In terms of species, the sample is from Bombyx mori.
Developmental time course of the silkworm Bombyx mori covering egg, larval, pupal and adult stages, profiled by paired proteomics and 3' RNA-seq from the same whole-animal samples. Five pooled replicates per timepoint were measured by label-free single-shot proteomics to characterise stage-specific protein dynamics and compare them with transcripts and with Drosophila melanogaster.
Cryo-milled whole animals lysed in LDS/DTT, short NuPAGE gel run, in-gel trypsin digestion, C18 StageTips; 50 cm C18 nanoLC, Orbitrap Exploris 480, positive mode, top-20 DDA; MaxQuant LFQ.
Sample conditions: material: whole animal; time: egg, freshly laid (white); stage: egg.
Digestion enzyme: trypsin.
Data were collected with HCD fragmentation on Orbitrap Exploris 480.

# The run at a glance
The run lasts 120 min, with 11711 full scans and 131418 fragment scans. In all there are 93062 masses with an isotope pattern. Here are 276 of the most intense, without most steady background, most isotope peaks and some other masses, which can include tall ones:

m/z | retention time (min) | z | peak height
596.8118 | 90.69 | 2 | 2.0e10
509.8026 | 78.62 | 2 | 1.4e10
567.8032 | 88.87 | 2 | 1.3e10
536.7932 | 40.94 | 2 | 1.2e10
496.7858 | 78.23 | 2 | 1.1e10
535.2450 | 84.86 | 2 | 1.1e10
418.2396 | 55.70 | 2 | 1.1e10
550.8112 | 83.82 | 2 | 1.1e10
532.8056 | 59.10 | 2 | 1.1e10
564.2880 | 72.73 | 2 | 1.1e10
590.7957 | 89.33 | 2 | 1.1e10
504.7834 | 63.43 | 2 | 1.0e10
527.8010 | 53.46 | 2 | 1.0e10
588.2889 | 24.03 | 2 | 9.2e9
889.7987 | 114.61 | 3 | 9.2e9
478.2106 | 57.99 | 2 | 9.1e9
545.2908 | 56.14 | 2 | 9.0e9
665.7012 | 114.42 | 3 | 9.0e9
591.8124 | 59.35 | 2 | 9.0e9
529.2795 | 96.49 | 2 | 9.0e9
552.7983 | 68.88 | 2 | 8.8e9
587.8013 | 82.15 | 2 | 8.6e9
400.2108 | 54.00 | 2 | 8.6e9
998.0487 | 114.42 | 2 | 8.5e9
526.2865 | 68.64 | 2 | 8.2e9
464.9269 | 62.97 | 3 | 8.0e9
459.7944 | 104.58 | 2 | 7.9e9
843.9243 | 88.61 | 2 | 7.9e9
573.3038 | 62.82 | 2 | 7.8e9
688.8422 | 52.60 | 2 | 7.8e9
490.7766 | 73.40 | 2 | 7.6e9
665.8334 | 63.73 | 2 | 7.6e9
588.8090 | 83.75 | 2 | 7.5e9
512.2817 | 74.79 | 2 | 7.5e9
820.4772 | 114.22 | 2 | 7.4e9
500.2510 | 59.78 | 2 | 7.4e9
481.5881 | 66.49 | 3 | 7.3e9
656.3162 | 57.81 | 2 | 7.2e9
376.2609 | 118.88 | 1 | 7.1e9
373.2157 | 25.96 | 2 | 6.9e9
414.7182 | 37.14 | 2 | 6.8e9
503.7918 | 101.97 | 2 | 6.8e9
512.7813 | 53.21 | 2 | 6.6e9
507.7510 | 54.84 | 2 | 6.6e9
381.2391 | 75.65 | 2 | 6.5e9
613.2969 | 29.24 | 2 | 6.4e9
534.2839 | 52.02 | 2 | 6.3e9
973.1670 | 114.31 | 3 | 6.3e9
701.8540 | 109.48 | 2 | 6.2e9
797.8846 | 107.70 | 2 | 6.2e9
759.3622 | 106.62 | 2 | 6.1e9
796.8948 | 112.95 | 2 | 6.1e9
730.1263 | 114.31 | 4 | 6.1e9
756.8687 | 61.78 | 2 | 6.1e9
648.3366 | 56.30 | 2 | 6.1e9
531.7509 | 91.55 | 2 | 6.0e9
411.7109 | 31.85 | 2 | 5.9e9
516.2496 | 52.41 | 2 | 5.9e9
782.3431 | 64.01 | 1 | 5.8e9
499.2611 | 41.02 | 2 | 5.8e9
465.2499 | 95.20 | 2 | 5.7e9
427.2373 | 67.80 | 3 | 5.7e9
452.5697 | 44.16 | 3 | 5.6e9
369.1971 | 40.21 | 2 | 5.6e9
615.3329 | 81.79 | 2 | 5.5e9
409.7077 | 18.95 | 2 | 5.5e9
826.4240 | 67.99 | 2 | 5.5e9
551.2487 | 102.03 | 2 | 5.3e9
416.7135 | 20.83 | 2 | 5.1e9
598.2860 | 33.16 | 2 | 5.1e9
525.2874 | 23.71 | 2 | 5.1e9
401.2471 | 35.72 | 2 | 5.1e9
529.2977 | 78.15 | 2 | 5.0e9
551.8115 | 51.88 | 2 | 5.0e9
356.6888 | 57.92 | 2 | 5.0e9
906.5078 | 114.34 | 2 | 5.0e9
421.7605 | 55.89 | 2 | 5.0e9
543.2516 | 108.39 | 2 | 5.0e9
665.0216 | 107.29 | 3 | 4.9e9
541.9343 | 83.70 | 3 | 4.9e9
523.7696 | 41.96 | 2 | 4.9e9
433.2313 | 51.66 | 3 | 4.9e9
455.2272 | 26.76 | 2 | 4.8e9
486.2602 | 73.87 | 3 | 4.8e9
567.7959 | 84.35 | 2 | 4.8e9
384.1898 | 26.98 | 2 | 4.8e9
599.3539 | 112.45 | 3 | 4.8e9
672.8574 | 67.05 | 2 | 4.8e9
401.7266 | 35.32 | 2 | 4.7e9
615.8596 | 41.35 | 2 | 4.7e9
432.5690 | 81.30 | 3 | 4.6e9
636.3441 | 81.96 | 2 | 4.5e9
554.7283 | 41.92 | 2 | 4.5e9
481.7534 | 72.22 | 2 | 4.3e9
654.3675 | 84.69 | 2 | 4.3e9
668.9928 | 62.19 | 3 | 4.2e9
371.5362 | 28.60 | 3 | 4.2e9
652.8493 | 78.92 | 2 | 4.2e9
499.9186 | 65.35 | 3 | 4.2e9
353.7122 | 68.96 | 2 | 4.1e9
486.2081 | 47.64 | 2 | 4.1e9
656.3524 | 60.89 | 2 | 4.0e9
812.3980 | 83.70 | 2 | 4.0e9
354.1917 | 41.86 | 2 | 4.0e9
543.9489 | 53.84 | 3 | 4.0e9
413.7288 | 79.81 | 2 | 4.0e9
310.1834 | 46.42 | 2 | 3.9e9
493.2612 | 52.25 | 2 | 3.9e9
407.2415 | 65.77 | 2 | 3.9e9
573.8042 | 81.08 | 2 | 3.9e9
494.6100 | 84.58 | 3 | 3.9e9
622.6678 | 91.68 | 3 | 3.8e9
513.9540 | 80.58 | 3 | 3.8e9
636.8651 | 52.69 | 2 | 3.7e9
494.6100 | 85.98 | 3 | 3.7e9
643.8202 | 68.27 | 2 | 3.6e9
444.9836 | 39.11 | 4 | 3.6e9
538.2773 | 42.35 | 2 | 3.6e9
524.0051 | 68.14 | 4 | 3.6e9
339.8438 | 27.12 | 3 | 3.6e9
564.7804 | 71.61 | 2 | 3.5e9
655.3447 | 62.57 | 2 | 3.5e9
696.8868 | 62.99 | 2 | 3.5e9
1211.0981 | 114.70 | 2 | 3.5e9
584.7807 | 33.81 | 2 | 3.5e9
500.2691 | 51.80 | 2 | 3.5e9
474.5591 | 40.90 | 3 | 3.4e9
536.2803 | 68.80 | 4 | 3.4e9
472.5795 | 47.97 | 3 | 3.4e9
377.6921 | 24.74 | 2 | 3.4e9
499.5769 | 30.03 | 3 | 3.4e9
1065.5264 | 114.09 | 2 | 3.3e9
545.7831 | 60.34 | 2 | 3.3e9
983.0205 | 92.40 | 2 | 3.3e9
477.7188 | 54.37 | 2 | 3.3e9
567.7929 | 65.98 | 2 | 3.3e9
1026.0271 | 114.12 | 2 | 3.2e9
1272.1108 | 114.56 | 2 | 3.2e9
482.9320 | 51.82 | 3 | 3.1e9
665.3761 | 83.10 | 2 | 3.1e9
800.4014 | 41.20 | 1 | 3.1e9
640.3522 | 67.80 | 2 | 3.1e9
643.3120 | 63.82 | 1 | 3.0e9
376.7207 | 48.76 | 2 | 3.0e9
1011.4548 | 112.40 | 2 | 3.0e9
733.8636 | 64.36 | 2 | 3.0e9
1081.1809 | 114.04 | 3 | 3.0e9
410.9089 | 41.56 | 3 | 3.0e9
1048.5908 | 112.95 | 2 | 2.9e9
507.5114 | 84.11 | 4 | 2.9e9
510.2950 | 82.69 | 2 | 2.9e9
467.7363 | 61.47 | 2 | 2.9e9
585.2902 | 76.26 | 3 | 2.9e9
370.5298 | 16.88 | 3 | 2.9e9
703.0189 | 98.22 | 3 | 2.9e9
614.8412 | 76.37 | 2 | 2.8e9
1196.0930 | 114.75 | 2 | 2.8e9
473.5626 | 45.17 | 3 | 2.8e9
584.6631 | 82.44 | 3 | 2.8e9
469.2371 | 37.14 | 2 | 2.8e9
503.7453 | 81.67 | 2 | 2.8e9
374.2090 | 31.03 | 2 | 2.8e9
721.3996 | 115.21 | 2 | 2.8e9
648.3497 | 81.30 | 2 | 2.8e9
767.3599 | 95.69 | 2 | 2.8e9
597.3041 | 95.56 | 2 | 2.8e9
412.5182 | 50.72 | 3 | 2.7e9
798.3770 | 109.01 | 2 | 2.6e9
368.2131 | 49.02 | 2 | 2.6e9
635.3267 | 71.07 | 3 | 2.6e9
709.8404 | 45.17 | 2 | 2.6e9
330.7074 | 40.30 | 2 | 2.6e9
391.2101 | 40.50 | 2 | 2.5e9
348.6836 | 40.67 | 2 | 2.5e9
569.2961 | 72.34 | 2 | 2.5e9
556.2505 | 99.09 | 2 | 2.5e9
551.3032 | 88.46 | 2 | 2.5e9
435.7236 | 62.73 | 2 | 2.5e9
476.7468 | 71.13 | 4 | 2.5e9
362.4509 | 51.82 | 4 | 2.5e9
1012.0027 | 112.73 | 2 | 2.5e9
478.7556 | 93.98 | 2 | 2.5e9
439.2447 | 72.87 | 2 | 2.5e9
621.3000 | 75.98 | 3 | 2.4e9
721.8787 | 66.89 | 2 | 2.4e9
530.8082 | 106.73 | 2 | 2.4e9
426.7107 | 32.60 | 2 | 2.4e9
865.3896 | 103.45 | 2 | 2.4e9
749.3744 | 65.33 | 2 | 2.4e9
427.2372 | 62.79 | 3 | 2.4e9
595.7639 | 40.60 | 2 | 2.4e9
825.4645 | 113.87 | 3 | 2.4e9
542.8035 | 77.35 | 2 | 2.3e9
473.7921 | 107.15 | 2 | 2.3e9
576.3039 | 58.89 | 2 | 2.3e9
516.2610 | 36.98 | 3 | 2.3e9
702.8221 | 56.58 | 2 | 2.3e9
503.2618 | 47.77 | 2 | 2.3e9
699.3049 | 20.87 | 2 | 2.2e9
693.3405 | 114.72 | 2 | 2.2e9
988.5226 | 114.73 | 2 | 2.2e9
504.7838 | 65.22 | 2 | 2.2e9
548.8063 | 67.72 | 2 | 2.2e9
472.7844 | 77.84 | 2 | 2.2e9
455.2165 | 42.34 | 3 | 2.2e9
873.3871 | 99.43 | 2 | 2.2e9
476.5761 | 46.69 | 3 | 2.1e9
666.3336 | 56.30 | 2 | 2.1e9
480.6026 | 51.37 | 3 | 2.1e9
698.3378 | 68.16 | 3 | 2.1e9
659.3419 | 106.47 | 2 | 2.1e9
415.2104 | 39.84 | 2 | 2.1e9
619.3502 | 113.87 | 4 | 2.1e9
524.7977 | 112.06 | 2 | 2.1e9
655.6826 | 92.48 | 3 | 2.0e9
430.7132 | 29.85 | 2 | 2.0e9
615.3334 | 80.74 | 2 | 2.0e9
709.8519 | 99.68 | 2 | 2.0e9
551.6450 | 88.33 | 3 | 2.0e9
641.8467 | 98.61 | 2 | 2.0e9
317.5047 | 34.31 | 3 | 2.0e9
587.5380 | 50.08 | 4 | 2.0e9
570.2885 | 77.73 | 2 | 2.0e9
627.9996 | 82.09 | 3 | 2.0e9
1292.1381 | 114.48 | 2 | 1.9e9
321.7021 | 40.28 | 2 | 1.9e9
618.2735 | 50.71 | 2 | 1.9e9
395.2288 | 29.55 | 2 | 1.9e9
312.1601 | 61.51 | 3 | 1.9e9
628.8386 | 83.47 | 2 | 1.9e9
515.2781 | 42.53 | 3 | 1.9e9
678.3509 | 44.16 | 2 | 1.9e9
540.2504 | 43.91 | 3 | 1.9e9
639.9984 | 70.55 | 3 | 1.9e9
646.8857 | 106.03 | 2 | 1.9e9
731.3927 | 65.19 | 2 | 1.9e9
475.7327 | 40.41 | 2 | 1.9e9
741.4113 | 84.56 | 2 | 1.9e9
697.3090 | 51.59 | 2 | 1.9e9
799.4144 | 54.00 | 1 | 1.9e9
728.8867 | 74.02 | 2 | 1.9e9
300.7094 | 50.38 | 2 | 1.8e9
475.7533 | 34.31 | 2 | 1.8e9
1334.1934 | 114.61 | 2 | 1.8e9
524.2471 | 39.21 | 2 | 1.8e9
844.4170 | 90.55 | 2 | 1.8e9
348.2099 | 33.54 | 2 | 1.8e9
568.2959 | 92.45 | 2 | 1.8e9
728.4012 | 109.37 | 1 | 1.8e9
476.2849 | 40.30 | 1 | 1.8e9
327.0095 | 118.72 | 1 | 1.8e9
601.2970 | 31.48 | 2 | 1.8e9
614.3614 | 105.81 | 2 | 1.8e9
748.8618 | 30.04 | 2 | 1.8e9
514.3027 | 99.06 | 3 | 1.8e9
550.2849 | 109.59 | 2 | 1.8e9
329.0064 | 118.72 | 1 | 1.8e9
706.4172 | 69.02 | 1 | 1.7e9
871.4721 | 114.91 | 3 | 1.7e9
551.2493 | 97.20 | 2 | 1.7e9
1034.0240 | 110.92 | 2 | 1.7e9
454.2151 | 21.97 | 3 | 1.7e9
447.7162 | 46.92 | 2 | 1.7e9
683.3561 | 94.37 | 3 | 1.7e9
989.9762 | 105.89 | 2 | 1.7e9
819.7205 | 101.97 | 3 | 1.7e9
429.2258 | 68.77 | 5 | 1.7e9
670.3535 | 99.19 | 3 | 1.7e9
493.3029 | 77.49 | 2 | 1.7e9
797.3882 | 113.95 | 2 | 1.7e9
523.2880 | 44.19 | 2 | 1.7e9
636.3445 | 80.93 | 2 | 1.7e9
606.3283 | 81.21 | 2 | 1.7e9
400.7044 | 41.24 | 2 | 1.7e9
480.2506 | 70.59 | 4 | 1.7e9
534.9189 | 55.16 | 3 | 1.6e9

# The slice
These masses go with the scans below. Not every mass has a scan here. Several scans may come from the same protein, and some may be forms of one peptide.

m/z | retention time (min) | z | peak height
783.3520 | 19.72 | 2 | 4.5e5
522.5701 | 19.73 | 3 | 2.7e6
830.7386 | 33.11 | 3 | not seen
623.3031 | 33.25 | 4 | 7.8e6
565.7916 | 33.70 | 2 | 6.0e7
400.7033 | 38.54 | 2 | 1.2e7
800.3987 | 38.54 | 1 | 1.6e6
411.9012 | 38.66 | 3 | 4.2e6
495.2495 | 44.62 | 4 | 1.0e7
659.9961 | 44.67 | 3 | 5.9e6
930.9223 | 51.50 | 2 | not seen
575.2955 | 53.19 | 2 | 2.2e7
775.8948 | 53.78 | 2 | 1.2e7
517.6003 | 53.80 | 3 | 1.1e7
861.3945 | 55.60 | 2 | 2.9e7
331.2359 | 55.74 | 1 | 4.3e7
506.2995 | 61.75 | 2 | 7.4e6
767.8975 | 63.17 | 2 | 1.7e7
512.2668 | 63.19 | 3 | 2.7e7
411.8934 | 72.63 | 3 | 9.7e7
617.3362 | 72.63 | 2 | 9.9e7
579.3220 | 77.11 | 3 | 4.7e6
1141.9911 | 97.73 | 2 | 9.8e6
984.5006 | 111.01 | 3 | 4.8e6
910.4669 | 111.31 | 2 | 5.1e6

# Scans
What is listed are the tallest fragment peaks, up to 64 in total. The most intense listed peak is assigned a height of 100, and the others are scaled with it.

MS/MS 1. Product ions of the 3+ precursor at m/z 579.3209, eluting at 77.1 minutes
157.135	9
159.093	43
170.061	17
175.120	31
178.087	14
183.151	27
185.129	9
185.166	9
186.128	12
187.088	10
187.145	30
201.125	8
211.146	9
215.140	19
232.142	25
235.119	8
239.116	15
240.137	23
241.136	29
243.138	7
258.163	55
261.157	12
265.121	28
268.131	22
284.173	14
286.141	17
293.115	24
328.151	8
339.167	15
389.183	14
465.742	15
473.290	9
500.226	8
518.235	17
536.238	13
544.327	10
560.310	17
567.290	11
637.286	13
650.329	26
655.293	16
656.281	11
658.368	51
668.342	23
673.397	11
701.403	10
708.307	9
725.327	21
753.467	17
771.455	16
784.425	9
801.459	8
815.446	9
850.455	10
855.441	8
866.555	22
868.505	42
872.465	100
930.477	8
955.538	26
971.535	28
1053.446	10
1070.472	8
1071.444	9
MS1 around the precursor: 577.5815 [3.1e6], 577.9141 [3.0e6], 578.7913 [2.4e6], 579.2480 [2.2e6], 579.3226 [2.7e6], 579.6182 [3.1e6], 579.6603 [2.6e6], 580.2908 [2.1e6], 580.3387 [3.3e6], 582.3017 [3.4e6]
Fragment assignments: 658.368 = y6, 868.505 = y8, 175.120 = y1, 955.538 = y9, 650.329 = b6-H2O, 668.342 = b6, 771.455 = y7, 239.116 = b2, 567.290 = b5, 850.455 = b8-H2O, 544.327 = y5, 473.290 = y4
ID: HTLTNTLSPINAANLR
Est. probability: 99%
Other candidates: none

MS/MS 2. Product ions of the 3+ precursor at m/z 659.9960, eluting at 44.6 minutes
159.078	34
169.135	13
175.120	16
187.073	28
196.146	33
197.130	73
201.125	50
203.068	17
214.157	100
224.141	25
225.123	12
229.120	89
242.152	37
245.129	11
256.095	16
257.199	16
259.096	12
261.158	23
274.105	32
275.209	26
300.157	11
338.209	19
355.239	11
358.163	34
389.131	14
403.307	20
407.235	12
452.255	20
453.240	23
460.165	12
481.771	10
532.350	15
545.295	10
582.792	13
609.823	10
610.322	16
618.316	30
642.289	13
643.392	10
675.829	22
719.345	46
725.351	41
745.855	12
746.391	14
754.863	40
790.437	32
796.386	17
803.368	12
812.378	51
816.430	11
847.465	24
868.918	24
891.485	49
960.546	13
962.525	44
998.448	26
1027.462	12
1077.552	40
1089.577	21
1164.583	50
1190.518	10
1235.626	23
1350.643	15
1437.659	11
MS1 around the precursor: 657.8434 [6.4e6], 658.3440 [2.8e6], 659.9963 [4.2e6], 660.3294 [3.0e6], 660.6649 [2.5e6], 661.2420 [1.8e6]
Fragment assignments: 214.157 = a2, 229.120 = LD internal, 812.378 = y15++, 1164.583 = y10, 201.125 = LD-CO internal, 891.485 = y7, 719.345 = y13++, 962.525 = y8, 725.351 = b7-H2O, 1077.552 = y9, 754.863 = y14++, 242.152 = b2, 159.078 = AS internal, 790.437 = y6, 274.105 = DAS internal, 618.316 = y11++, 187.073 = DA internal, 998.448 = b10-H2O, 275.209 = y2, 224.141 = b2-H2O, 868.918 = y16++, 453.240 = b4-NH3, 1235.626 = y11, 675.829 = y12++, 403.307 = y3, 452.255 = b4-H2O, 338.209 = b3-NH3, 796.386 = b8-H2O, 203.068 = SD internal, 257.199 = y2-H2O, 610.322 = b6-H2O, 256.095 = DAS-H2O internal, 532.350 = y4, 1350.643 = y12, 389.131 = DASD internal, 582.792 = y10++, 225.123 = b2-NH3, 745.855 = y14-H2O++, 259.096 = EE internal, 803.368 = y15-H2O++, 300.157 = LDA internal, 355.239 = b3, 481.771 = y8++
ID: QLLDASDASDATEEEKKK
Est. probability: 99%
Other candidates: none

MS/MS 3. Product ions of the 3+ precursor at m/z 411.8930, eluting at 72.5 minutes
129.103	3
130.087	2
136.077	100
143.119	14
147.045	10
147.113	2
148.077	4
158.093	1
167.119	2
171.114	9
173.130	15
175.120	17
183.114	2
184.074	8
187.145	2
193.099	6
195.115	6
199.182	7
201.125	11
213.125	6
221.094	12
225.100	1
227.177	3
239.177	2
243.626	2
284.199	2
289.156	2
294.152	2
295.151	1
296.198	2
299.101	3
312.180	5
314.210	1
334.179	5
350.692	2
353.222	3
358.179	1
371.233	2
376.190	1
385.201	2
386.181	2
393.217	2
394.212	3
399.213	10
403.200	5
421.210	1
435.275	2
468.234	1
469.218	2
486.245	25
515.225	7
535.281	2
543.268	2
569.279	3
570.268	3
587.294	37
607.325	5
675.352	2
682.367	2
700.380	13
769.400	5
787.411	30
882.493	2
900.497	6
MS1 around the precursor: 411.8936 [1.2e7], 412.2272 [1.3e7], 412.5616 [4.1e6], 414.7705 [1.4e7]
Fragment assignments: 136.077 = imm(Y), 587.294 = y5, 787.411 = y7, 486.245 = y4, 175.120 = y1, 173.130 = LS-CO internal, 143.119 = GL-CO internal, 700.380 = y6, 221.094 = b2, 201.125 = LS internal, 399.213 = y3, 171.114 = GL internal, 199.182 = LL-CO internal, 900.497 = y8, 193.099 = a2, 334.179 = b3, 769.400 = y7-H2O, 312.180 = y2, 394.212 = y7++, 227.177 = LL internal, 569.279 = y5-H2O, 570.268 = y5-NH3, 469.218 = y4-NH3, 284.199 = GLL internal, 682.367 = y6-H2O, 296.198 = LLS-H2O internal, 371.233 = GLLS internal, 350.692 = y6++, 183.114 = LS-H2O internal, 294.152 = y5++, 243.626 = y4++, 882.493 = y8-H2O, 385.201 = y7-H2O++, 295.151 = y2-NH3, 314.210 = LLS internal, 468.234 = y4-H2O, 158.093 = y1-NH3, 225.100 = SH internal
ID: YGLLSLTSSHR
Est. probability: 99%
Other candidates: none

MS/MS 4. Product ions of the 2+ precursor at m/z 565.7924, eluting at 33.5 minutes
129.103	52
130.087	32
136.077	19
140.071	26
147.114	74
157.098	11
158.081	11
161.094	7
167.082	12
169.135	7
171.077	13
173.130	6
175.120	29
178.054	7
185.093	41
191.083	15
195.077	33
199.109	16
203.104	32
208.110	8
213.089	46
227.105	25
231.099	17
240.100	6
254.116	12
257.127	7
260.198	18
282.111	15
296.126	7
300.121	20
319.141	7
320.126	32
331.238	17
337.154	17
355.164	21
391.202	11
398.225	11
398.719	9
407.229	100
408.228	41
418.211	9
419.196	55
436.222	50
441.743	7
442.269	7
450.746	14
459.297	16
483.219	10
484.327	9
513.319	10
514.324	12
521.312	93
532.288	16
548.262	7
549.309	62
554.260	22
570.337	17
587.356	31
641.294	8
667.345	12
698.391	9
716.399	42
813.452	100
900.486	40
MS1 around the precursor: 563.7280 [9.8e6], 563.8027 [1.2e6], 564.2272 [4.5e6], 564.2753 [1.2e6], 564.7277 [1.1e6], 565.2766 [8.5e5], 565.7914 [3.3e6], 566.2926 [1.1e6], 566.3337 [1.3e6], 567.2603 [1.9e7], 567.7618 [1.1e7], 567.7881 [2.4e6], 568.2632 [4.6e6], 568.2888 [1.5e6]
Fragment assignments: 813.452 = y7, 407.229 = y7++, 147.114 = y1, 129.103 = y1-H2O, 213.089 = b2-H2O, 716.399 = y6, 185.093 = SP internal, 900.486 = y8, 130.087 = y1-NH3, 203.104 = a2, 587.356 = y5, 227.105 = PE internal, 554.260 = PEQQA internal, 355.164 = PEQ internal, 300.121 = b3-H2O, 260.198 = y2, 331.238 = y3, 337.154 = PEQ-H2O internal, 231.099 = b2, 459.297 = y4, 199.109 = PE-CO internal, 450.746 = y8++, 667.345 = PEQQAL internal, 167.082 = SP-H2O internal, 157.098 = SP-CO internal, 398.225 = y7-H2O++, 398.719 = y7-NH3++, 698.391 = y6-H2O, 442.269 = y4-NH3, 257.127 = QQ internal, 441.743 = y8-H2O++
ID: ETSPEQQALK
Est. probability: 99%
Other candidates: none

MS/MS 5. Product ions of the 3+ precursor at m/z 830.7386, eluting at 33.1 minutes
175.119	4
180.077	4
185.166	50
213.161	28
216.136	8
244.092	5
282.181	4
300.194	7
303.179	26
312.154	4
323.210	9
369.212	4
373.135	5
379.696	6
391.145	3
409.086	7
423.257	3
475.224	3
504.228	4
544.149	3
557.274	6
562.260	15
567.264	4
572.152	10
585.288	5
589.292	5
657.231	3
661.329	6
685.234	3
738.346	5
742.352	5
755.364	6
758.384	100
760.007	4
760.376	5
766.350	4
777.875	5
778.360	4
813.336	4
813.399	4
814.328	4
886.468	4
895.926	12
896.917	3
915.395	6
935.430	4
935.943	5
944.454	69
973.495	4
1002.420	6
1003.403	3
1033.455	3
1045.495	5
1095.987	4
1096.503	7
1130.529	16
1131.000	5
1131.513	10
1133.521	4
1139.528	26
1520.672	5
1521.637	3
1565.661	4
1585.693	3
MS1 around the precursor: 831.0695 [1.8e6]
Fragment assignments: 758.384 = y8, 944.454 = y18++, 185.166 = a2, 213.161 = b2, 1139.528 = y22++, 303.179 = y3, 1130.529 = y22-H2O++, 562.260 = y6, 895.926 = y17++, 323.210 = PPK internal, 216.136 = KS internal, 300.194 = b3, 661.329 = y7, 379.696 = y8++, 585.288 = b6-H2O, 935.943 = y18-NH3++, 244.092 = GDA internal, 1131.000 = y22-NH3++, 1133.521 = y11, 1095.987 = y21++, 886.468 = y9, 175.119 = y1, 1565.661 = y15, 973.495 = y10, 567.264 = y11++, 282.181 = b3-H2O, 369.212 = b4-H2O, 935.430 = y18-H2O++, 391.145 = SSSE internal, 475.224 = y5
ID: LVSSSEPPKSESEC[Carbamidomethyl]SKPVSGDAGR
Est. probability: 99%
Other candidates: none

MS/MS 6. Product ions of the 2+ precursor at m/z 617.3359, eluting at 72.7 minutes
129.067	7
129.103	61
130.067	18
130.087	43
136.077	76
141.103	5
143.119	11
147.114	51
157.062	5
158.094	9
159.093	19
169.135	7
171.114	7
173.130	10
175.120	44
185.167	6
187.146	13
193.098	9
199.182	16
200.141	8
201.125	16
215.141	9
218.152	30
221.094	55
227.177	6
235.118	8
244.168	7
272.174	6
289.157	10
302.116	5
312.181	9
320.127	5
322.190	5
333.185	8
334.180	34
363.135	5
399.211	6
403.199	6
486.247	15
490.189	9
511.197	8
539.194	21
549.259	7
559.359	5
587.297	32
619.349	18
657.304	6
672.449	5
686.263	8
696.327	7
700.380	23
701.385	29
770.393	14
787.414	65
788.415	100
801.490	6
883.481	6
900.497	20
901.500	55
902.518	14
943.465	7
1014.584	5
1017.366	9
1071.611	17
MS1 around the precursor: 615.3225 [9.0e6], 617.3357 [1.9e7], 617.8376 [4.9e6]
Same neutral mass as scan 3, at another charge and at about the same time. Recurring here: scan 3's y1, y2, y3, y4, y5, y6, y7 and y8.
Fragment assignments: 136.077 = imm(Y), 787.414 = y7, 221.094 = b2, 175.120 = y1, 334.180 = b3, 587.297 = y5, 700.380 = y6, 900.497 = y8, 486.247 = y4, 770.393 = y7-NH3, 158.094 = y1-NH3, 312.181 = y2, 193.098 = a2, 399.211 = y3
ID: YGLLSLTSSHR
Est. probability: 99%
Other candidates: none

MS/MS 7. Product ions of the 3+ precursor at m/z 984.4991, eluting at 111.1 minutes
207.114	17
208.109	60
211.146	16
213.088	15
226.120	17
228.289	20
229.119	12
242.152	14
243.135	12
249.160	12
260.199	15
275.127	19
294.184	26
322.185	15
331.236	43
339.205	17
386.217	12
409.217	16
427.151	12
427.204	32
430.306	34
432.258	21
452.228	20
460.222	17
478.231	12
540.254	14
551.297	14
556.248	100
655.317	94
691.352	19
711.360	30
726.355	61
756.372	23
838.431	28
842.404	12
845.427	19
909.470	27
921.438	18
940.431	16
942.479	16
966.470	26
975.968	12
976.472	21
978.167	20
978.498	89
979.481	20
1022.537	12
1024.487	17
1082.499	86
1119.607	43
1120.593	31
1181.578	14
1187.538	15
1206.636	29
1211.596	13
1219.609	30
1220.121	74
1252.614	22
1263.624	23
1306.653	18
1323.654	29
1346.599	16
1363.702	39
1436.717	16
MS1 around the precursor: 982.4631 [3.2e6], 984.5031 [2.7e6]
Fragment assignments: 978.498 = precursor-H2O+++, 1220.121 = y22++, 208.109 = b2-H2O, 1119.607 = y10, 1363.702 = y25++, 1206.636 = y11, 1323.654 = b25-NH3++, 838.431 = y7, 909.470 = y8, 1263.624 = y23++, 691.352 = y6, 226.120 = b2, 339.205 = b3, 409.217 = b4-NH3, 551.297 = y10-H2O++, 1211.596 = b11-NH3, 386.217 = y3, 1022.537 = y9
ID: QPISSPAMYRPSLN[Deamidated]AMSPLAFSAFPNR
Est. probability: 45%
Other candidates: QPISSPAMYRPSLNAMSPLAFSAFPNR selected as M+1 [35%]
A deamidated peptide is hard to tell from a heavier isotope of the unmodified one.

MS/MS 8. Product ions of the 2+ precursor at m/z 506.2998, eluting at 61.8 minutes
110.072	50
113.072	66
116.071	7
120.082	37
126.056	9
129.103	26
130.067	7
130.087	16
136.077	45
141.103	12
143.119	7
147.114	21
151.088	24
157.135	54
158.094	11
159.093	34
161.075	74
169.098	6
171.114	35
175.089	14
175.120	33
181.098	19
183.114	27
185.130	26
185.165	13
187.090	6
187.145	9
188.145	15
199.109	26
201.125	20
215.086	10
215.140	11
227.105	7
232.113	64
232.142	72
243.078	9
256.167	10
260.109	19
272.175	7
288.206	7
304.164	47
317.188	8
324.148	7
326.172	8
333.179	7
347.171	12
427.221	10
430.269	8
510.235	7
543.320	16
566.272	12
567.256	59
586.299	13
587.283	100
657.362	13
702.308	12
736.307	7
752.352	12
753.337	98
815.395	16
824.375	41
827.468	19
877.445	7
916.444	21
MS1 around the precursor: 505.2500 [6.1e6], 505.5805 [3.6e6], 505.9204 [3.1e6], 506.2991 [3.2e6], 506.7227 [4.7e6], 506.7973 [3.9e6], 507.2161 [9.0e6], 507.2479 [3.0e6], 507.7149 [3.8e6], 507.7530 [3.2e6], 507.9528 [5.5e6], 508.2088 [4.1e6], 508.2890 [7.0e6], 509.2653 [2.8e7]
Fragment assignments: 157.135 = a2, 129.103 = y1-H2O, 185.130 = b2, 147.114 = y1, 201.125 = y2-NH3, 827.468 = y8, 543.320 = y5, 130.087 = y1-NH3, 657.362 = y6, 256.167 = b3, 333.179 = y3
ID: AIAVNPIDAK
Est. probability: 90%
Other candidates: none

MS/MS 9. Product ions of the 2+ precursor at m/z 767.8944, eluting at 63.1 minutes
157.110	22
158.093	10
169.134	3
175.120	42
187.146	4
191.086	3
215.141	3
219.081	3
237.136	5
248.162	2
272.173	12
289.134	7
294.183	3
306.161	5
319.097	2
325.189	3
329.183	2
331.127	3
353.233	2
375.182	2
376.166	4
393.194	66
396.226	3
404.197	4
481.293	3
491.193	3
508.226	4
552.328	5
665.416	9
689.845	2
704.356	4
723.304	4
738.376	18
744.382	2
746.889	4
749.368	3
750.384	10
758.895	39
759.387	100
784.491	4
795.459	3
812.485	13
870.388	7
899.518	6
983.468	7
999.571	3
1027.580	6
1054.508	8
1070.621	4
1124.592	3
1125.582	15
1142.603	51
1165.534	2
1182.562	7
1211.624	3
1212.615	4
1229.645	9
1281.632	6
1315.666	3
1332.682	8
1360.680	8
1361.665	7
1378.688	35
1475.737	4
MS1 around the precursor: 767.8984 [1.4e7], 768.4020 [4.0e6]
Fragment assignments: 759.387 = precursor-NH3++, 393.194 = y3, 1142.603 = b10, 175.120 = y1, 758.895 = precursor-H2O++, 1378.688 = y12, 157.110 = y1-H2O, 1125.582 = b10-NH3, 812.485 = b7, 158.093 = y1-NH3, 665.416 = b6, 1229.645 = b11, 1054.508 = y9, 1332.682 = a12, 1360.680 = b12, 1182.562 = y10, 289.134 = y2-NH3, 1361.665 = y12-NH3, 870.388 = y7, 983.468 = y8, 899.518 = b8, 1027.580 = b9, 1281.632 = y11, 237.136 = b2-NH3, 552.328 = b5, 306.161 = y2, 376.166 = y3-NH3, 784.491 = a7, 1212.615 = b11-NH3, 508.226 = y4, 191.086 = SM-CO internal, 331.127 = SQD internal, 481.293 = b4, 1124.592 = b10-H2O, 491.193 = y4-NH3, 325.189 = PVQ internal, 1211.624 = b11-H2O, 795.459 = b7-NH3, 219.081 = SM internal, 396.226 = PVQA internal, 1165.534 = y10-NH3, 353.233 = b3, 375.182 = y3-H2O, 689.845 = y12++
ID: RPVQALFSQDSMR
Est. probability: 99%
Other candidates: none

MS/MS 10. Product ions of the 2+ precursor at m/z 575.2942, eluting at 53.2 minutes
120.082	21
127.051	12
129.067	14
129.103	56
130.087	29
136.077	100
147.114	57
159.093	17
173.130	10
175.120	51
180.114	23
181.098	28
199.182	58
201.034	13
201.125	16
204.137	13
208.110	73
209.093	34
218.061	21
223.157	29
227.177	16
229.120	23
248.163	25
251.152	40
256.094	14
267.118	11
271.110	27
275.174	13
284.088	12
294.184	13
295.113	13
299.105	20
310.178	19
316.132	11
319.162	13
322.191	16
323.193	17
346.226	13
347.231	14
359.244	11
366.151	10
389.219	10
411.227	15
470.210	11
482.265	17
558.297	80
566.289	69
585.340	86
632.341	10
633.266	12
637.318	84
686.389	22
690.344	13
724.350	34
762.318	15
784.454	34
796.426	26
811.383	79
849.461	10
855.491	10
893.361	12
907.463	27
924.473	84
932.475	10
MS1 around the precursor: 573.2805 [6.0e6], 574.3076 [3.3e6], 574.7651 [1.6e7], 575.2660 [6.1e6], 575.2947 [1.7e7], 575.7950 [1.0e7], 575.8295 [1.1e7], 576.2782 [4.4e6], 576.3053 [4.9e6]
Fragment assignments: 136.077 = imm(Y), 924.473 = y8, 637.318 = y5, 811.383 = y7, 208.110 = b2-H2O, 566.289 = precursor-H2O++, 175.120 = y1, 209.093 = b2-NH3, 724.350 = y6, 482.265 = PISSP internal, 319.162 = y5++, 366.151 = AMY internal
ID: QPISSPAMYR
Est. probability: 99%
Other candidates: none

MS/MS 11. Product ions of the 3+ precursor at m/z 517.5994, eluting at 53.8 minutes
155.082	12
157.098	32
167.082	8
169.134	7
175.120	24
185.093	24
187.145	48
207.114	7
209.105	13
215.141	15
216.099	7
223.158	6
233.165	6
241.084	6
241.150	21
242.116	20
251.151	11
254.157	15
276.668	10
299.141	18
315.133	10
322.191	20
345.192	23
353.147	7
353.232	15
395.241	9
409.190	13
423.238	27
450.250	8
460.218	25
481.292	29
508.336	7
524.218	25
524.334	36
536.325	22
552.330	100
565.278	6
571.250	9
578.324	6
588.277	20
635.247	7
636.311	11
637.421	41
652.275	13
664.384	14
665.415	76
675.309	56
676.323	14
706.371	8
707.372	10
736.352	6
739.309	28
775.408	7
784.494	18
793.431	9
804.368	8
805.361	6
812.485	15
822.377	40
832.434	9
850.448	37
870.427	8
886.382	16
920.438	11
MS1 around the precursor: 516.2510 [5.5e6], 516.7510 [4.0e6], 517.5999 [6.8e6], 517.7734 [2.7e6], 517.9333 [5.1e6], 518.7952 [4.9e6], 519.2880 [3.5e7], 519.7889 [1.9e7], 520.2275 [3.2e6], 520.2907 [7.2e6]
Compared with scan 9, the neutral mass is about 16.00 Da heavier. The peaks in common include scan 9's b3, b4, b5, b6, b7 and y1. Moved by the same mass: that scan's y3 to 409.190, y4 to 524.218, y7 to 886.382.
Fragment assignments: 552.330 = b5, 665.415 = b6, 675.309 = y6-CH4SO, 637.421 = a6, 822.377 = y7-CH4SO, 524.334 = a5, 481.292 = b4, 739.309 = y6, 460.218 = y4-CH4SO, 524.218 = y4, 175.120 = y1, 345.192 = y3-CH4SO, 241.150 = b4++, 588.277 = y5-CH4SO, 784.494 = a7, 886.382 = y7, 812.485 = b7, 353.232 = b3, 409.190 = y3, 652.275 = y5, 276.668 = b5++, 635.247 = y5-NH3
ID: RPVQALFSQDSM[Oxidation]R
Est. probability: 99%
Other candidates: none

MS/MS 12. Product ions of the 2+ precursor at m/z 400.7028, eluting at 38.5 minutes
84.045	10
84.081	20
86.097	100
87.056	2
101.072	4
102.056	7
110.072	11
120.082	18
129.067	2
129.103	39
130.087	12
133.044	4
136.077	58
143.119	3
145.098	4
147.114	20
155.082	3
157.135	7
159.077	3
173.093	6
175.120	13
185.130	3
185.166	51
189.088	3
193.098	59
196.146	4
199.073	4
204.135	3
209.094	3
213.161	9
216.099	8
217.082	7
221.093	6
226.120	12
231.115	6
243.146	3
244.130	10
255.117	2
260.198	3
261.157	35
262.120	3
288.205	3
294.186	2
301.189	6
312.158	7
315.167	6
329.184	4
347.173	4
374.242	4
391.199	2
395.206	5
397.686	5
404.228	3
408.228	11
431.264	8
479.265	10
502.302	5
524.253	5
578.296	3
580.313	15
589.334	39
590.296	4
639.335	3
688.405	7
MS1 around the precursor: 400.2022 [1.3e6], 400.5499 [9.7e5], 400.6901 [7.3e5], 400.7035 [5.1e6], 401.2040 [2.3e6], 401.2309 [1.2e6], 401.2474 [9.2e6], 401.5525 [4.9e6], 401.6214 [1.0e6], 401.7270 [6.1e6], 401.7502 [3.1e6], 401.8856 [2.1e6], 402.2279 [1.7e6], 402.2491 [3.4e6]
Fragment assignments: 193.098 = a2, 136.077 = imm(Y), 129.103 = y1-H2O, 261.157 = y2, 84.081 = imm(K-NH3), 147.114 = y1, 120.082 = imm(F), 580.313 = y5, 130.087 = y1-NH3, 408.228 = y3, 244.130 = y2-NH3, 479.265 = y4, 221.093 = b2, 243.146 = y2-H2O, 87.056 = imm(N), 391.199 = y3-NH3
ID: GYTAFNK
Est. probability: 99%
Other candidates: none
Probably co-isolated: LVSAGINK [z=2] - 213.161 = b2, 374.242 = y3, 431.264 = y4, 502.302 = y5, 589.334 = y6, 688.405 = y7

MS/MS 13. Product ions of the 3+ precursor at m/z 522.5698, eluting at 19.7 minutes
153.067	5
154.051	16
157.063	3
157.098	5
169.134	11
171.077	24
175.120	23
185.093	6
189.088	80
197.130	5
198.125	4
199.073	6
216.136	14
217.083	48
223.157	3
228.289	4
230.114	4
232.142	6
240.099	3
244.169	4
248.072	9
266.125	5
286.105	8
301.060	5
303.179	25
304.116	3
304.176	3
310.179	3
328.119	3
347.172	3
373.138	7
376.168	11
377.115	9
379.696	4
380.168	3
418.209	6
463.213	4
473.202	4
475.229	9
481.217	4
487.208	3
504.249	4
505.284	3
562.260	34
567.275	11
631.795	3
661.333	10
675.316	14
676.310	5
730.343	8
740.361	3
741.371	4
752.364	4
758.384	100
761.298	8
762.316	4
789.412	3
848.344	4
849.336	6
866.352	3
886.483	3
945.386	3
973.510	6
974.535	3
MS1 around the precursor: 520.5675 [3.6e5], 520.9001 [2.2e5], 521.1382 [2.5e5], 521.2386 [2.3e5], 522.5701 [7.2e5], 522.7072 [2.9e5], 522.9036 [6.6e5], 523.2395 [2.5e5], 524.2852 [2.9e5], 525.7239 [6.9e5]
Compared with scan 5, this peptide measures about 924.51 Da lighter. The peaks in common include that scan's y5, y6, y7, y8, y8++, y9, y10 and y11++.
Fragment assignments: 758.384 = y8, 189.088 = a2, 217.083 = b2, 562.260 = y6, 303.179 = y3, 175.120 = y1, 216.136 = SK internal, 675.316 = y13++, 169.134 = PV-CO internal, 376.168 = C[Carbamidomethyl]SK internal, 567.275 = y11++, 661.333 = y7, 475.229 = y5, 377.115 = SEC[Carbamidomethyl] internal, 248.072 = C[Carbamidomethyl]S internal, 286.105 = b3-H2O, 199.073 = b2-H2O, 232.142 = y2, 418.209 = y4, 973.510 = y10, 197.130 = PV internal, 198.125 = SK-H2O internal, 379.696 = y8++, 886.483 = y9, 304.116 = b3, 631.795 = y12++
ID: SESEC[Carbamidomethyl]SKPVSGDAGR
Est. probability: 99%
Other candidates: none

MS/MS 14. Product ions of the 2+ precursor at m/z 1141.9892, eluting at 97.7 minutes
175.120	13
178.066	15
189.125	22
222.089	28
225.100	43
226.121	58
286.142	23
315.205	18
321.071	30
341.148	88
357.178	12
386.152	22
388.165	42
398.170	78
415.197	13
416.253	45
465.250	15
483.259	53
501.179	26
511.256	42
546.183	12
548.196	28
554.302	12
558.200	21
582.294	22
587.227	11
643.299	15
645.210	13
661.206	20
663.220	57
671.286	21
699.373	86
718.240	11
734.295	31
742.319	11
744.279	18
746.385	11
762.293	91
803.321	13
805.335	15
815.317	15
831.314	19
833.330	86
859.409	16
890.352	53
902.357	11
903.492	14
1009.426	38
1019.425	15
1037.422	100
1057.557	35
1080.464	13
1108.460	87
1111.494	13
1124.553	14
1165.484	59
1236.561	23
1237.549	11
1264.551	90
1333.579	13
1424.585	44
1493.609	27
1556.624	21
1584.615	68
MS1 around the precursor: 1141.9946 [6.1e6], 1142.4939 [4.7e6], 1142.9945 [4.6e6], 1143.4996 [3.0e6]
Fragment assignments: 1037.422 = b9, 762.293 = b6, 1264.551 = b12, 341.148 = PQD internal, 1108.460 = b10, 699.373 = y7, 833.330 = b7, 398.170 = PQDG internal, 1584.615 = b14, 1165.484 = b11, 226.121 = PQ internal, 663.220 = b5, 890.352 = b8, 1424.585 = b13, 225.100 = b2, 511.256 = PQDGI internal, 388.165 = b3, 1009.426 = a9, 734.295 = a6, 321.071 = C[Carbamidomethyl]C[Carbamidomethyl] internal, 548.196 = b4, 501.179 = C[Carbamidomethyl]PQD internal, 286.142 = DVA internal, 1236.561 = a12, 189.125 = y2, 386.152 = C[Carbamidomethyl]PQ internal, 582.294 = PQDGIA internal, 1556.624 = a14, 744.279 = b6-H2O, 859.409 = y8, 805.335 = a7, 815.317 = b7-H2O, 645.210 = b5-H2O, 1080.464 = a10, 357.178 = DGIA internal, 546.183 = C[Carbamidomethyl]C[Carbamidomethyl]PQ internal
ID: SHYC[Carbamidomethyl]DVAGFAGVC[Carbamidomethyl]C[Carbamidomethyl]PQDGIAV
Est. probability: 99%
Other candidates: none

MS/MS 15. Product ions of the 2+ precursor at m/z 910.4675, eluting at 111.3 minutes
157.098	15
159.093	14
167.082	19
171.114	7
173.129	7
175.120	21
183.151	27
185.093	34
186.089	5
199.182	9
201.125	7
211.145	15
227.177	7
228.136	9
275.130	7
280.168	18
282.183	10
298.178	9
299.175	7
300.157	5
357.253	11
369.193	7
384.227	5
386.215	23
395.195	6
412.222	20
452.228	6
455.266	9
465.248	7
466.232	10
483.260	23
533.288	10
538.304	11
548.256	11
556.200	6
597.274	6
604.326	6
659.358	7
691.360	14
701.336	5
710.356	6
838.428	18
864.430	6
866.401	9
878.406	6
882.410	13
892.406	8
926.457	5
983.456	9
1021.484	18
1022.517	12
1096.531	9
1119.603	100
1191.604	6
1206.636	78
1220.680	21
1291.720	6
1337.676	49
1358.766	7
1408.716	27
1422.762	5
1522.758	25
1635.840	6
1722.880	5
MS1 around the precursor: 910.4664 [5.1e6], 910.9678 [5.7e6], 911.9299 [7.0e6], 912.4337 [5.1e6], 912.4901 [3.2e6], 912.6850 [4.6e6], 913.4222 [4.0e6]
Fragment assignments: 1119.603 = y10, 1206.636 = y11, 1337.676 = y12, 185.093 = b2, 183.151 = PL-CO internal, 1408.716 = y13, 1522.758 = y14, 386.215 = y3, 483.260 = b5, 175.120 = y1, 412.222 = b4, 167.082 = b2-H2O, 280.168 = b3-H2O, 838.428 = y7, 211.145 = PL internal, 157.098 = a2, 691.360 = y6, 466.232 = b5-NH3, 282.183 = PLA internal, 533.288 = y4, 228.136 = LN internal, 298.178 = b3, 455.266 = a5, 369.193 = y3-NH3, 201.125 = SL internal, 465.248 = b5-H2O, 299.175 = LNA internal, 173.129 = SL-CO internal, 395.195 = b4-NH3, 1635.840 = y15, 597.274 = b6-NH3, 604.326 = y5, 701.336 = b7, 1722.880 = y16, 186.089 = NA internal, 384.227 = a4
ID: PSLNAMSPLAFSAFPNR
Est. probability: 99%
Other candidates: none

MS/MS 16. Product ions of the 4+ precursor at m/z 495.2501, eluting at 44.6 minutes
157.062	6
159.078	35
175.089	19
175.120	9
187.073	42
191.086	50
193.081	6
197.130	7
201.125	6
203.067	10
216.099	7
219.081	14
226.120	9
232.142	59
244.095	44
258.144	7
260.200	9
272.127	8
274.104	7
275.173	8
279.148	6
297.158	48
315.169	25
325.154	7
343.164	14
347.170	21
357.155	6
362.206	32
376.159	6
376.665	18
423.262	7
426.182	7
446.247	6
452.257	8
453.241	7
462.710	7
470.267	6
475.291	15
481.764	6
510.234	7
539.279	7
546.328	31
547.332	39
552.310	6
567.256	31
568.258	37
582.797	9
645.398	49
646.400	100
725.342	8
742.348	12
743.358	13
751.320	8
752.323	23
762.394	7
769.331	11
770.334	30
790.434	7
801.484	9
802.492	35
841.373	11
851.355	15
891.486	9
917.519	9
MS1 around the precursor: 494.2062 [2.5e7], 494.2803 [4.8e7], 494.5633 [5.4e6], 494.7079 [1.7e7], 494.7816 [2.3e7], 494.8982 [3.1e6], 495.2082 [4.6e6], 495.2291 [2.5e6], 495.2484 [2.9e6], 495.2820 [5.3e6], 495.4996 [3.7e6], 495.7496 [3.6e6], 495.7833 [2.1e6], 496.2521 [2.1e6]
The same neutral mass as scan 2, in a different charge state and at about the same time. The peaks in common include that scan's y6, y7, y8++ and y10++.
Fragment assignments: 743.358 = b7, 582.797 = y10++, 891.486 = y7, 725.342 = b7-H2O, 452.257 = b4-H2O, 539.279 = y9++, 453.241 = b4-NH3, 790.434 = y6, 481.764 = y8++, 446.247 = y7++, 470.267 = b4
ID: QLLDASDASDATEEEKKK
Est. probability: 90%
Other candidates: none
Probably co-isolated: ADGVVAISQK [z=2] - 187.073 = b2, 244.095 = b3, 275.173 = y2, 343.164 = b4, 362.206 = y3, 475.291 = y4, 546.328 = y5, 645.398 = y6, 801.484 = y8

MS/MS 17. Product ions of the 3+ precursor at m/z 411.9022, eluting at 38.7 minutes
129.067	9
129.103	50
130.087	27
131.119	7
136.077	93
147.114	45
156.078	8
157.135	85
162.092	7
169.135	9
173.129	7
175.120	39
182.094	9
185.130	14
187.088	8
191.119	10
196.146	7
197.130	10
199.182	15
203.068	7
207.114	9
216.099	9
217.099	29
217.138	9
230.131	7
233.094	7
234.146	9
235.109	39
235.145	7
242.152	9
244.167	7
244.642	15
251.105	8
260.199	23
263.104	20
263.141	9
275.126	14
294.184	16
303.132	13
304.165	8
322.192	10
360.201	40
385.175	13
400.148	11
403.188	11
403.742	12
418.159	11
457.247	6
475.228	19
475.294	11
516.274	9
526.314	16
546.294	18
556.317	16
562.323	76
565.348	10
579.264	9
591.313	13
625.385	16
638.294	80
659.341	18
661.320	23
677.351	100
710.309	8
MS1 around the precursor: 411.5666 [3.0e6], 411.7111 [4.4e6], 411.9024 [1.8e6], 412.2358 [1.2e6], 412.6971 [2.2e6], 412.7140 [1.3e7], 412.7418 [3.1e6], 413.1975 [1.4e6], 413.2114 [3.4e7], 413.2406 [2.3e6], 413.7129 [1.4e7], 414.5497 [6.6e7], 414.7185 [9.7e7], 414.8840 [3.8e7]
Fragment assignments: 129.103 = y1-H2O, 147.114 = y1, 130.087 = y1-NH3, 275.126 = b2, 385.175 = b3-H2O, 403.188 = b3, 475.294 = y4, 234.146 = y2, 516.274 = b4
ID: HHQILEQISK selected as M+1
Est. probability: 65%
Other candidates: none

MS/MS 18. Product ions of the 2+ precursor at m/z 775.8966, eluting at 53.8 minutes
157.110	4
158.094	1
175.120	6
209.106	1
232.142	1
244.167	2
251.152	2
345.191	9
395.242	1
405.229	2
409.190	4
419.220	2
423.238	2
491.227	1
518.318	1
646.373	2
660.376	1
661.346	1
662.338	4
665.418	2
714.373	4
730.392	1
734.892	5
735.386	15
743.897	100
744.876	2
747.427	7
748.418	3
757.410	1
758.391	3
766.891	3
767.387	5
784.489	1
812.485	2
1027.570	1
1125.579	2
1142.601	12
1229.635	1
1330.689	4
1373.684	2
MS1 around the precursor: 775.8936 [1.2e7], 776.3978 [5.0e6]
Same neutral mass as scan 11, in a different charge state and at about the same time. The peaks in common include that scan's b6, b7, y1 and y3.
Fragment assignments: 743.897 = precursor-CH4SO++, 1142.601 = b10, 345.191 = y3-CH4SO, 175.120 = y1, 767.387 = precursor-NH3++, 1330.689 = y12-CH4SO, 409.190 = y3, 157.110 = y1-H2O, 766.891 = precursor-H2O++, 1125.579 = b10-NH3, 812.485 = b7, 665.418 = b6, 158.094 = y1-NH3, 784.489 = a7, 1027.570 = b9, 1229.635 = b11, 491.227 = y8-H2O++
ID: RPVQALFSQDSM[Oxidation]R
Est. probability: 99%
Other candidates: none

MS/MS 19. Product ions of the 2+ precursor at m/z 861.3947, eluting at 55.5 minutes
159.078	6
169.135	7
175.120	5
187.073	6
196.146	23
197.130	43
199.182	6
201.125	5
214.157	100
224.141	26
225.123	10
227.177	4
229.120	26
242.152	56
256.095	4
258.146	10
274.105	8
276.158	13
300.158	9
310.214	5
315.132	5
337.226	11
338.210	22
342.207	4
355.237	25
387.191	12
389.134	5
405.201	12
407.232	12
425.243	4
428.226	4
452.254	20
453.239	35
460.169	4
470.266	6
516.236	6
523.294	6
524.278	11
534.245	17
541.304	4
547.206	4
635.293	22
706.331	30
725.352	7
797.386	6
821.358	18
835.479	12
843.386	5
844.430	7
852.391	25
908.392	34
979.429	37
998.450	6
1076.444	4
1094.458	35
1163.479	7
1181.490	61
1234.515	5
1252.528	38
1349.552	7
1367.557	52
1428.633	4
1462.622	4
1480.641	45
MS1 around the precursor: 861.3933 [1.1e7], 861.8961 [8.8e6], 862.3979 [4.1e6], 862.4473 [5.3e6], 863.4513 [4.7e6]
Compared with scan 2, this peptide measures about 256.19 Da lighter. Recurring here: that scan's b2 and b3. Moved by the same mass: scan 2's y4 to 276.158 (y2 here), y6 to 534.245 (y4 here), y7 to 635.293 (y5 here), y8 to 706.331 (y6 here), y9 to 821.358 (y7 here).
Fragment assignments: 214.157 = a2, 1181.490 = y11, 242.152 = b2, 1367.557 = y13, 1480.641 = y14, 1252.528 = y12, 979.429 = y9, 1094.458 = y10, 453.239 = b4-NH3, 908.392 = y8, 706.331 = y6, 229.120 = LD internal, 224.141 = b2-H2O, 852.391 = precursor-H2O++, 355.237 = b3, 635.293 = y5, 338.210 = b3-NH3, 452.254 = b4-H2O, 821.358 = y7, 534.245 = y4, 276.158 = y2, 387.191 = y3-H2O, 405.201 = y3, 337.226 = b3-H2O, 524.278 = b5-NH3, 258.146 = y2-H2O, 225.123 = b2-NH3, 300.158 = LDA internal, 274.105 = DAS internal, 725.352 = b7-H2O, 1349.552 = y13-H2O, 1163.479 = y11-H2O, 199.182 = LL-CO internal, 187.073 = DA internal, 523.294 = b5-H2O, 470.266 = b4, 159.078 = AS internal, 998.450 = b10-H2O, 516.236 = y4-H2O, 389.134 = DASD internal, 1234.515 = y12-H2O, 201.125 = LD-CO internal, 1462.622 = y14-H2O, 227.177 = LL internal, 256.095 = DAS-H2O internal, 342.207 = LLD internal, 1428.633 = b14-H2O, 1076.444 = y10-H2O, 541.304 = b5
ID: QLLDASDASDATEEEK
Est. probability: 99%
Other candidates: none

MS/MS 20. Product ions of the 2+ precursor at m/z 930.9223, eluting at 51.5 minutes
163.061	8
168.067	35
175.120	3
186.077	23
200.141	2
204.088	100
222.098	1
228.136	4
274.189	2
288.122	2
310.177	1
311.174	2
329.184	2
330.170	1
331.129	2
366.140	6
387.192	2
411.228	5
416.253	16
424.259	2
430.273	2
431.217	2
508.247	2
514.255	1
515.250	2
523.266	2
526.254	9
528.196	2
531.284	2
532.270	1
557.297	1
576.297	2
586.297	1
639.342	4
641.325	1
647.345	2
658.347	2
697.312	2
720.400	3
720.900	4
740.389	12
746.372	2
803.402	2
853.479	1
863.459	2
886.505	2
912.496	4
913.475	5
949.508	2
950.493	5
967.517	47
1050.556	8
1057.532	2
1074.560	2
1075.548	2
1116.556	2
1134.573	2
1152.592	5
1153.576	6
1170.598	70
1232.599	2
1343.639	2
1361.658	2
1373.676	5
Fragment assignments: 204.088 = ox HexNAc, 1170.598 = Y1, 967.517 = Y0, 168.067 = ox HexNAc-2H2O, 186.077 = ox HexNAc-H2O, 740.389 = y6, 526.254 = y4, 366.140 = ox HexHexNAc, 411.228 = y3, 1373.676 = Y2, 639.342 = y5, 228.136 = b2, 200.141 = a2, 424.259 = b4-H2O, 658.347 = b6, 528.196 = ox Hex2HexNAc, 311.174 = b3-H2O, 431.217 = TIDT internal, 329.184 = b3, 508.247 = y4-H2O, 803.402 = b7-H2O, 557.297 = b5, 853.479 = y7, 330.170 = TID internal, 641.325 = b6-NH3, 310.177 = y2
ID: N[Glycan:HexNAc2Hex3]ITIDTYK selected as M+1
Est. probability: 90%
Other candidates: none

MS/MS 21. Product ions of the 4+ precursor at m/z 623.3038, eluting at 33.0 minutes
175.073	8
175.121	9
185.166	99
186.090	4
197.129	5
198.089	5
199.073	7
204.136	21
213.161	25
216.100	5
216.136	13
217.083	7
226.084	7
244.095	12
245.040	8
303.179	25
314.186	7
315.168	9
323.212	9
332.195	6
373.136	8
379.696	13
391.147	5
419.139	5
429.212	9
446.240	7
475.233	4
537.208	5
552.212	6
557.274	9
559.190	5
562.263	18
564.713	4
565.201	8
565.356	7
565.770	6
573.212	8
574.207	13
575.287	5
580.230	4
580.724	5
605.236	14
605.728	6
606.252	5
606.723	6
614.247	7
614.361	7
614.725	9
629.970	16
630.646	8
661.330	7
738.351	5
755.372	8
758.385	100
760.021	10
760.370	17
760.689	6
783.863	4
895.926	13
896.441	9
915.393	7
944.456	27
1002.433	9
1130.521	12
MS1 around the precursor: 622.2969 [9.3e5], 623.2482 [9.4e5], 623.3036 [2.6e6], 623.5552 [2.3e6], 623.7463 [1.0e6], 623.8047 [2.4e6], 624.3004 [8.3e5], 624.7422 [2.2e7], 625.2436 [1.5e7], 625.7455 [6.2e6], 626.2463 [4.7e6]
The same neutral mass as scan 5, in a different charge state and at about the same time. Recurring here: scan 5's y3, y5, y6, y7, y8, y8++, y17++ and y18++.
Fragment assignments: 758.385 = y8, 185.166 = a2, 944.456 = y18++, 213.161 = b2, 303.179 = y3, 562.263 = y6, 629.970 = y18+++, 216.136 = KS internal, 895.926 = y17++, 379.696 = y8++, 1130.521 = y22-H2O++, 244.095 = GDA internal, 760.021 = y22+++, 323.212 = PPK internal, 175.121 = y1, 175.073 = SS internal, 199.073 = SE-H2O internal, 217.083 = SE internal, 661.330 = y7, 197.129 = PV internal, 391.147 = SSSE internal, 475.233 = y5
ID: LVSSSEPPKSESEC[Carbamidomethyl]SKPVSGDAGR
Est. probability: 90%
Other candidates: none

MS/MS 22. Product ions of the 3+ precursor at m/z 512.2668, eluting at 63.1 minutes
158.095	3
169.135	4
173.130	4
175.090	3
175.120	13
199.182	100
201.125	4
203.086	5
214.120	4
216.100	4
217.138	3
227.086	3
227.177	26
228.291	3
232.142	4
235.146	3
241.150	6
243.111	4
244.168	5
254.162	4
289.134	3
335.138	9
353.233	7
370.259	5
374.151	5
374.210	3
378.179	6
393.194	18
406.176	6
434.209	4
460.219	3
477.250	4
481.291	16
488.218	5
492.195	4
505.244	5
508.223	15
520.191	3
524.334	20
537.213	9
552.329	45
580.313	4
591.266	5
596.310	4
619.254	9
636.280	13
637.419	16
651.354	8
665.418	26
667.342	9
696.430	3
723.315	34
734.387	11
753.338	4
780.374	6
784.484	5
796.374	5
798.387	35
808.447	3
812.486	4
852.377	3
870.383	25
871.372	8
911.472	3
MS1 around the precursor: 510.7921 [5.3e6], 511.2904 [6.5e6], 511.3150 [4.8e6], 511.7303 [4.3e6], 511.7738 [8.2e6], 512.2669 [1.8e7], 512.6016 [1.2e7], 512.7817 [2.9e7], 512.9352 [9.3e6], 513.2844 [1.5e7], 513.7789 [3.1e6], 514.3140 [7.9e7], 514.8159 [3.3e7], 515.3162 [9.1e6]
The same neutral mass as scan 9, in a different charge state and at about the same time. The peaks in common include scan 9's b4, b5, b6, b7, y1, y3, y4 and y7.
Fragment assignments: 552.329 = b5, 723.315 = y6, 665.418 = b6, 870.383 = y7, 524.334 = a5, 393.194 = y3, 637.419 = a6, 481.291 = b4, 508.223 = y4, 636.280 = y5, 175.120 = y1, 619.254 = y5-NH3, 353.233 = b3, 241.150 = b4++, 784.484 = a7, 812.486 = b7, 254.162 = b2, 232.142 = b4-H2O++, 158.095 = y1-NH3, 852.377 = y7-H2O, 289.134 = y2-NH3
ID: RPVQALFSQDSMR
Est. probability: 99%
Other candidates: none
Probably co-isolated: LIM[Oxidation]AGNYVK [z=2] - 227.177 = b2, 580.313 = y5, 651.354 = y6, 798.387 = y7, 911.472 = y8

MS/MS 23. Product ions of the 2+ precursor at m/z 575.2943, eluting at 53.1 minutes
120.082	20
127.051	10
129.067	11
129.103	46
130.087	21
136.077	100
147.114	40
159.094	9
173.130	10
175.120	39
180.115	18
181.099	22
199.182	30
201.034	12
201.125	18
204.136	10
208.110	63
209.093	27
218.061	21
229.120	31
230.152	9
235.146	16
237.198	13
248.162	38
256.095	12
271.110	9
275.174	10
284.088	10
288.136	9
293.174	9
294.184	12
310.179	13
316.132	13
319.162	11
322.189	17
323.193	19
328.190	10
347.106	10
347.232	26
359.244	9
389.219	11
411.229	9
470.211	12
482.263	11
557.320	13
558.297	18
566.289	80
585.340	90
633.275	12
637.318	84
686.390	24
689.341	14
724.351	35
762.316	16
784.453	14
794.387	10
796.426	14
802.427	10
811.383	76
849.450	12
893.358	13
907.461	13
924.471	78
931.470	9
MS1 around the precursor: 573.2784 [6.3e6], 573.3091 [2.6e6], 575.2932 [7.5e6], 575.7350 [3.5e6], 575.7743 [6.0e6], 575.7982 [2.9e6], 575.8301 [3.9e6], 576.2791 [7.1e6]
Same precursor as scan 10 and at about the same time. Recurring here: that scan's y1, y5, y5++, y6, y7 and y8.
Fragment assignments: 136.077 = imm(Y), 637.318 = y5, 566.289 = precursor-H2O++, 924.471 = y8, 811.383 = y7, 208.110 = b2-H2O, 175.120 = y1, 724.351 = y6, 209.093 = b2-NH3, 319.162 = y5++, 482.263 = PISSP internal, 794.387 = b8-H2O
ID: QPISSPAMYR
Est. probability: 99%
Other candidates: none

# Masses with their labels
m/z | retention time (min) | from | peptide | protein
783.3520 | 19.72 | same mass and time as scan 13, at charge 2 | SESEC[Carbamidomethyl]SKPVSGDAGR | Inter-alpha-trypsin inhibitor heavy chain H4-like (A0A8R2HM57)
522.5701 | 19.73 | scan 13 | SESEC[Carbamidomethyl]SKPVSGDAGR | Inter-alpha-trypsin inhibitor heavy chain H4-like (A0A8R2HM57)
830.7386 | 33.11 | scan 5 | LVSSSEPPKSESEC[Carbamidomethyl]SKPVSGDAGR | Inter-alpha-trypsin inhibitor heavy chain H4-like (A0A8R2HM57)
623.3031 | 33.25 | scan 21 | LVSSSEPPKSESEC[Carbamidomethyl]SKPVSGDAGR | Inter-alpha-trypsin inhibitor heavy chain H4-like (A0A8R2HM57)
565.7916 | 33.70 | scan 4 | ETSPEQQALK | Inter-alpha-trypsin inhibitor heavy chain H4-like (A0A8R2HM57)
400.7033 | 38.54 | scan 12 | GYTAFNK | Inter-alpha-trypsin inhibitor heavy chain H4-like (A0A8R2HM57)
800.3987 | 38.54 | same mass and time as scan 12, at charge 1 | GYTAFNK | Inter-alpha-trypsin inhibitor heavy chain H4-like (A0A8R2HM57)
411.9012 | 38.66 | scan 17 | HHQILEQISK selected as M+1 (uncertain) | Enoyl reductase (ER) domain-containing protein (A0A8R2C6D9), if the peptide is right
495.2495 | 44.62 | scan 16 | QLLDASDASDATEEEKKK | Inter-alpha-trypsin inhibitor heavy chain H4-like (A0A8R2HM57)
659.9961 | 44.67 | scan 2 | QLLDASDASDATEEEKKK | Inter-alpha-trypsin inhibitor heavy chain H4-like (A0A8R2HM57)
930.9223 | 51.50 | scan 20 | N[Glycan:HexNAc2Hex3]ITIDTYK selected as M+1 | Inter-alpha-trypsin inhibitor heavy chain H4-like (A0A8R2HM57)
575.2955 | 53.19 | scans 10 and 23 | QPISSPAMYR | Inter-alpha-trypsin inhibitor heavy chain H4-like (A0A8R2HM57)
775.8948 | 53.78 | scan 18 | RPVQALFSQDSM[Oxidation]R | Inter-alpha-trypsin inhibitor heavy chain H4-like (A0A8R2HM57)
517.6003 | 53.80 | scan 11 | RPVQALFSQDSM[Oxidation]R | Inter-alpha-trypsin inhibitor heavy chain H4-like (A0A8R2HM57)
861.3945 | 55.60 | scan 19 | QLLDASDASDATEEEK | Inter-alpha-trypsin inhibitor heavy chain H4-like (A0A8R2HM57)
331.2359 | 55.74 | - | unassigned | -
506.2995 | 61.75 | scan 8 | AIAVNPIDAK | Enoyl reductase (ER) domain-containing protein (A0A8R2C6D9)
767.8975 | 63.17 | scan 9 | RPVQALFSQDSMR | Inter-alpha-trypsin inhibitor heavy chain H4-like (A0A8R2HM57)
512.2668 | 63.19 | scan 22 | RPVQALFSQDSMR | Inter-alpha-trypsin inhibitor heavy chain H4-like (A0A8R2HM57)
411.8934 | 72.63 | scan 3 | YGLLSLTSSHR | Inter-alpha-trypsin inhibitor heavy chain H4-like (A0A8R2HM57)
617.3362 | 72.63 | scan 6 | YGLLSLTSSHR | Inter-alpha-trypsin inhibitor heavy chain H4-like (A0A8R2HM57)
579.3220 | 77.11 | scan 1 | HTLTNTLSPINAANLR | Enoyl reductase (ER) domain-containing protein (A0A8R2C6D9)
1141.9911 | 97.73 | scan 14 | SHYC[Carbamidomethyl]DVAGFAGVC[Carbamidomethyl]C[Carbamidomethyl]PQDGIAV | Inter-alpha-trypsin inhibitor heavy chain H4-like (A0A8R2HM57)
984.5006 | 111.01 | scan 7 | QPISSPAMYRPSLN[Deamidated]AMSPLAFSAFPNR (uncertain) | Inter-alpha-trypsin inhibitor heavy chain H4-like (A0A8R2HM57)
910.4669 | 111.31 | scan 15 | PSLNAMSPLAFSAFPNR | Inter-alpha-trypsin inhibitor heavy chain H4-like (A0A8R2HM57)

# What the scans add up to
- Scans 1 and 8: 2 peptides of Enoyl reductase (ER) domain-containing protein (A0A8R2C6D9). These scans cover residues 75-84 and 337-352 of its 372 residues. Scan 17 may belong here too.
- Scans 2, 3, 4, 5, 6, 7, 9, 10, 11, 12, 13, 14, 15, 16, 18, 19, 20, 21, 22 and 23: 13 peptides of Inter-alpha-trypsin inhibitor heavy chain H4-like (A0A8R2HM57). These scans cover residues 632-659, 698-755, 835-858 and 870-898 of its 898 residues.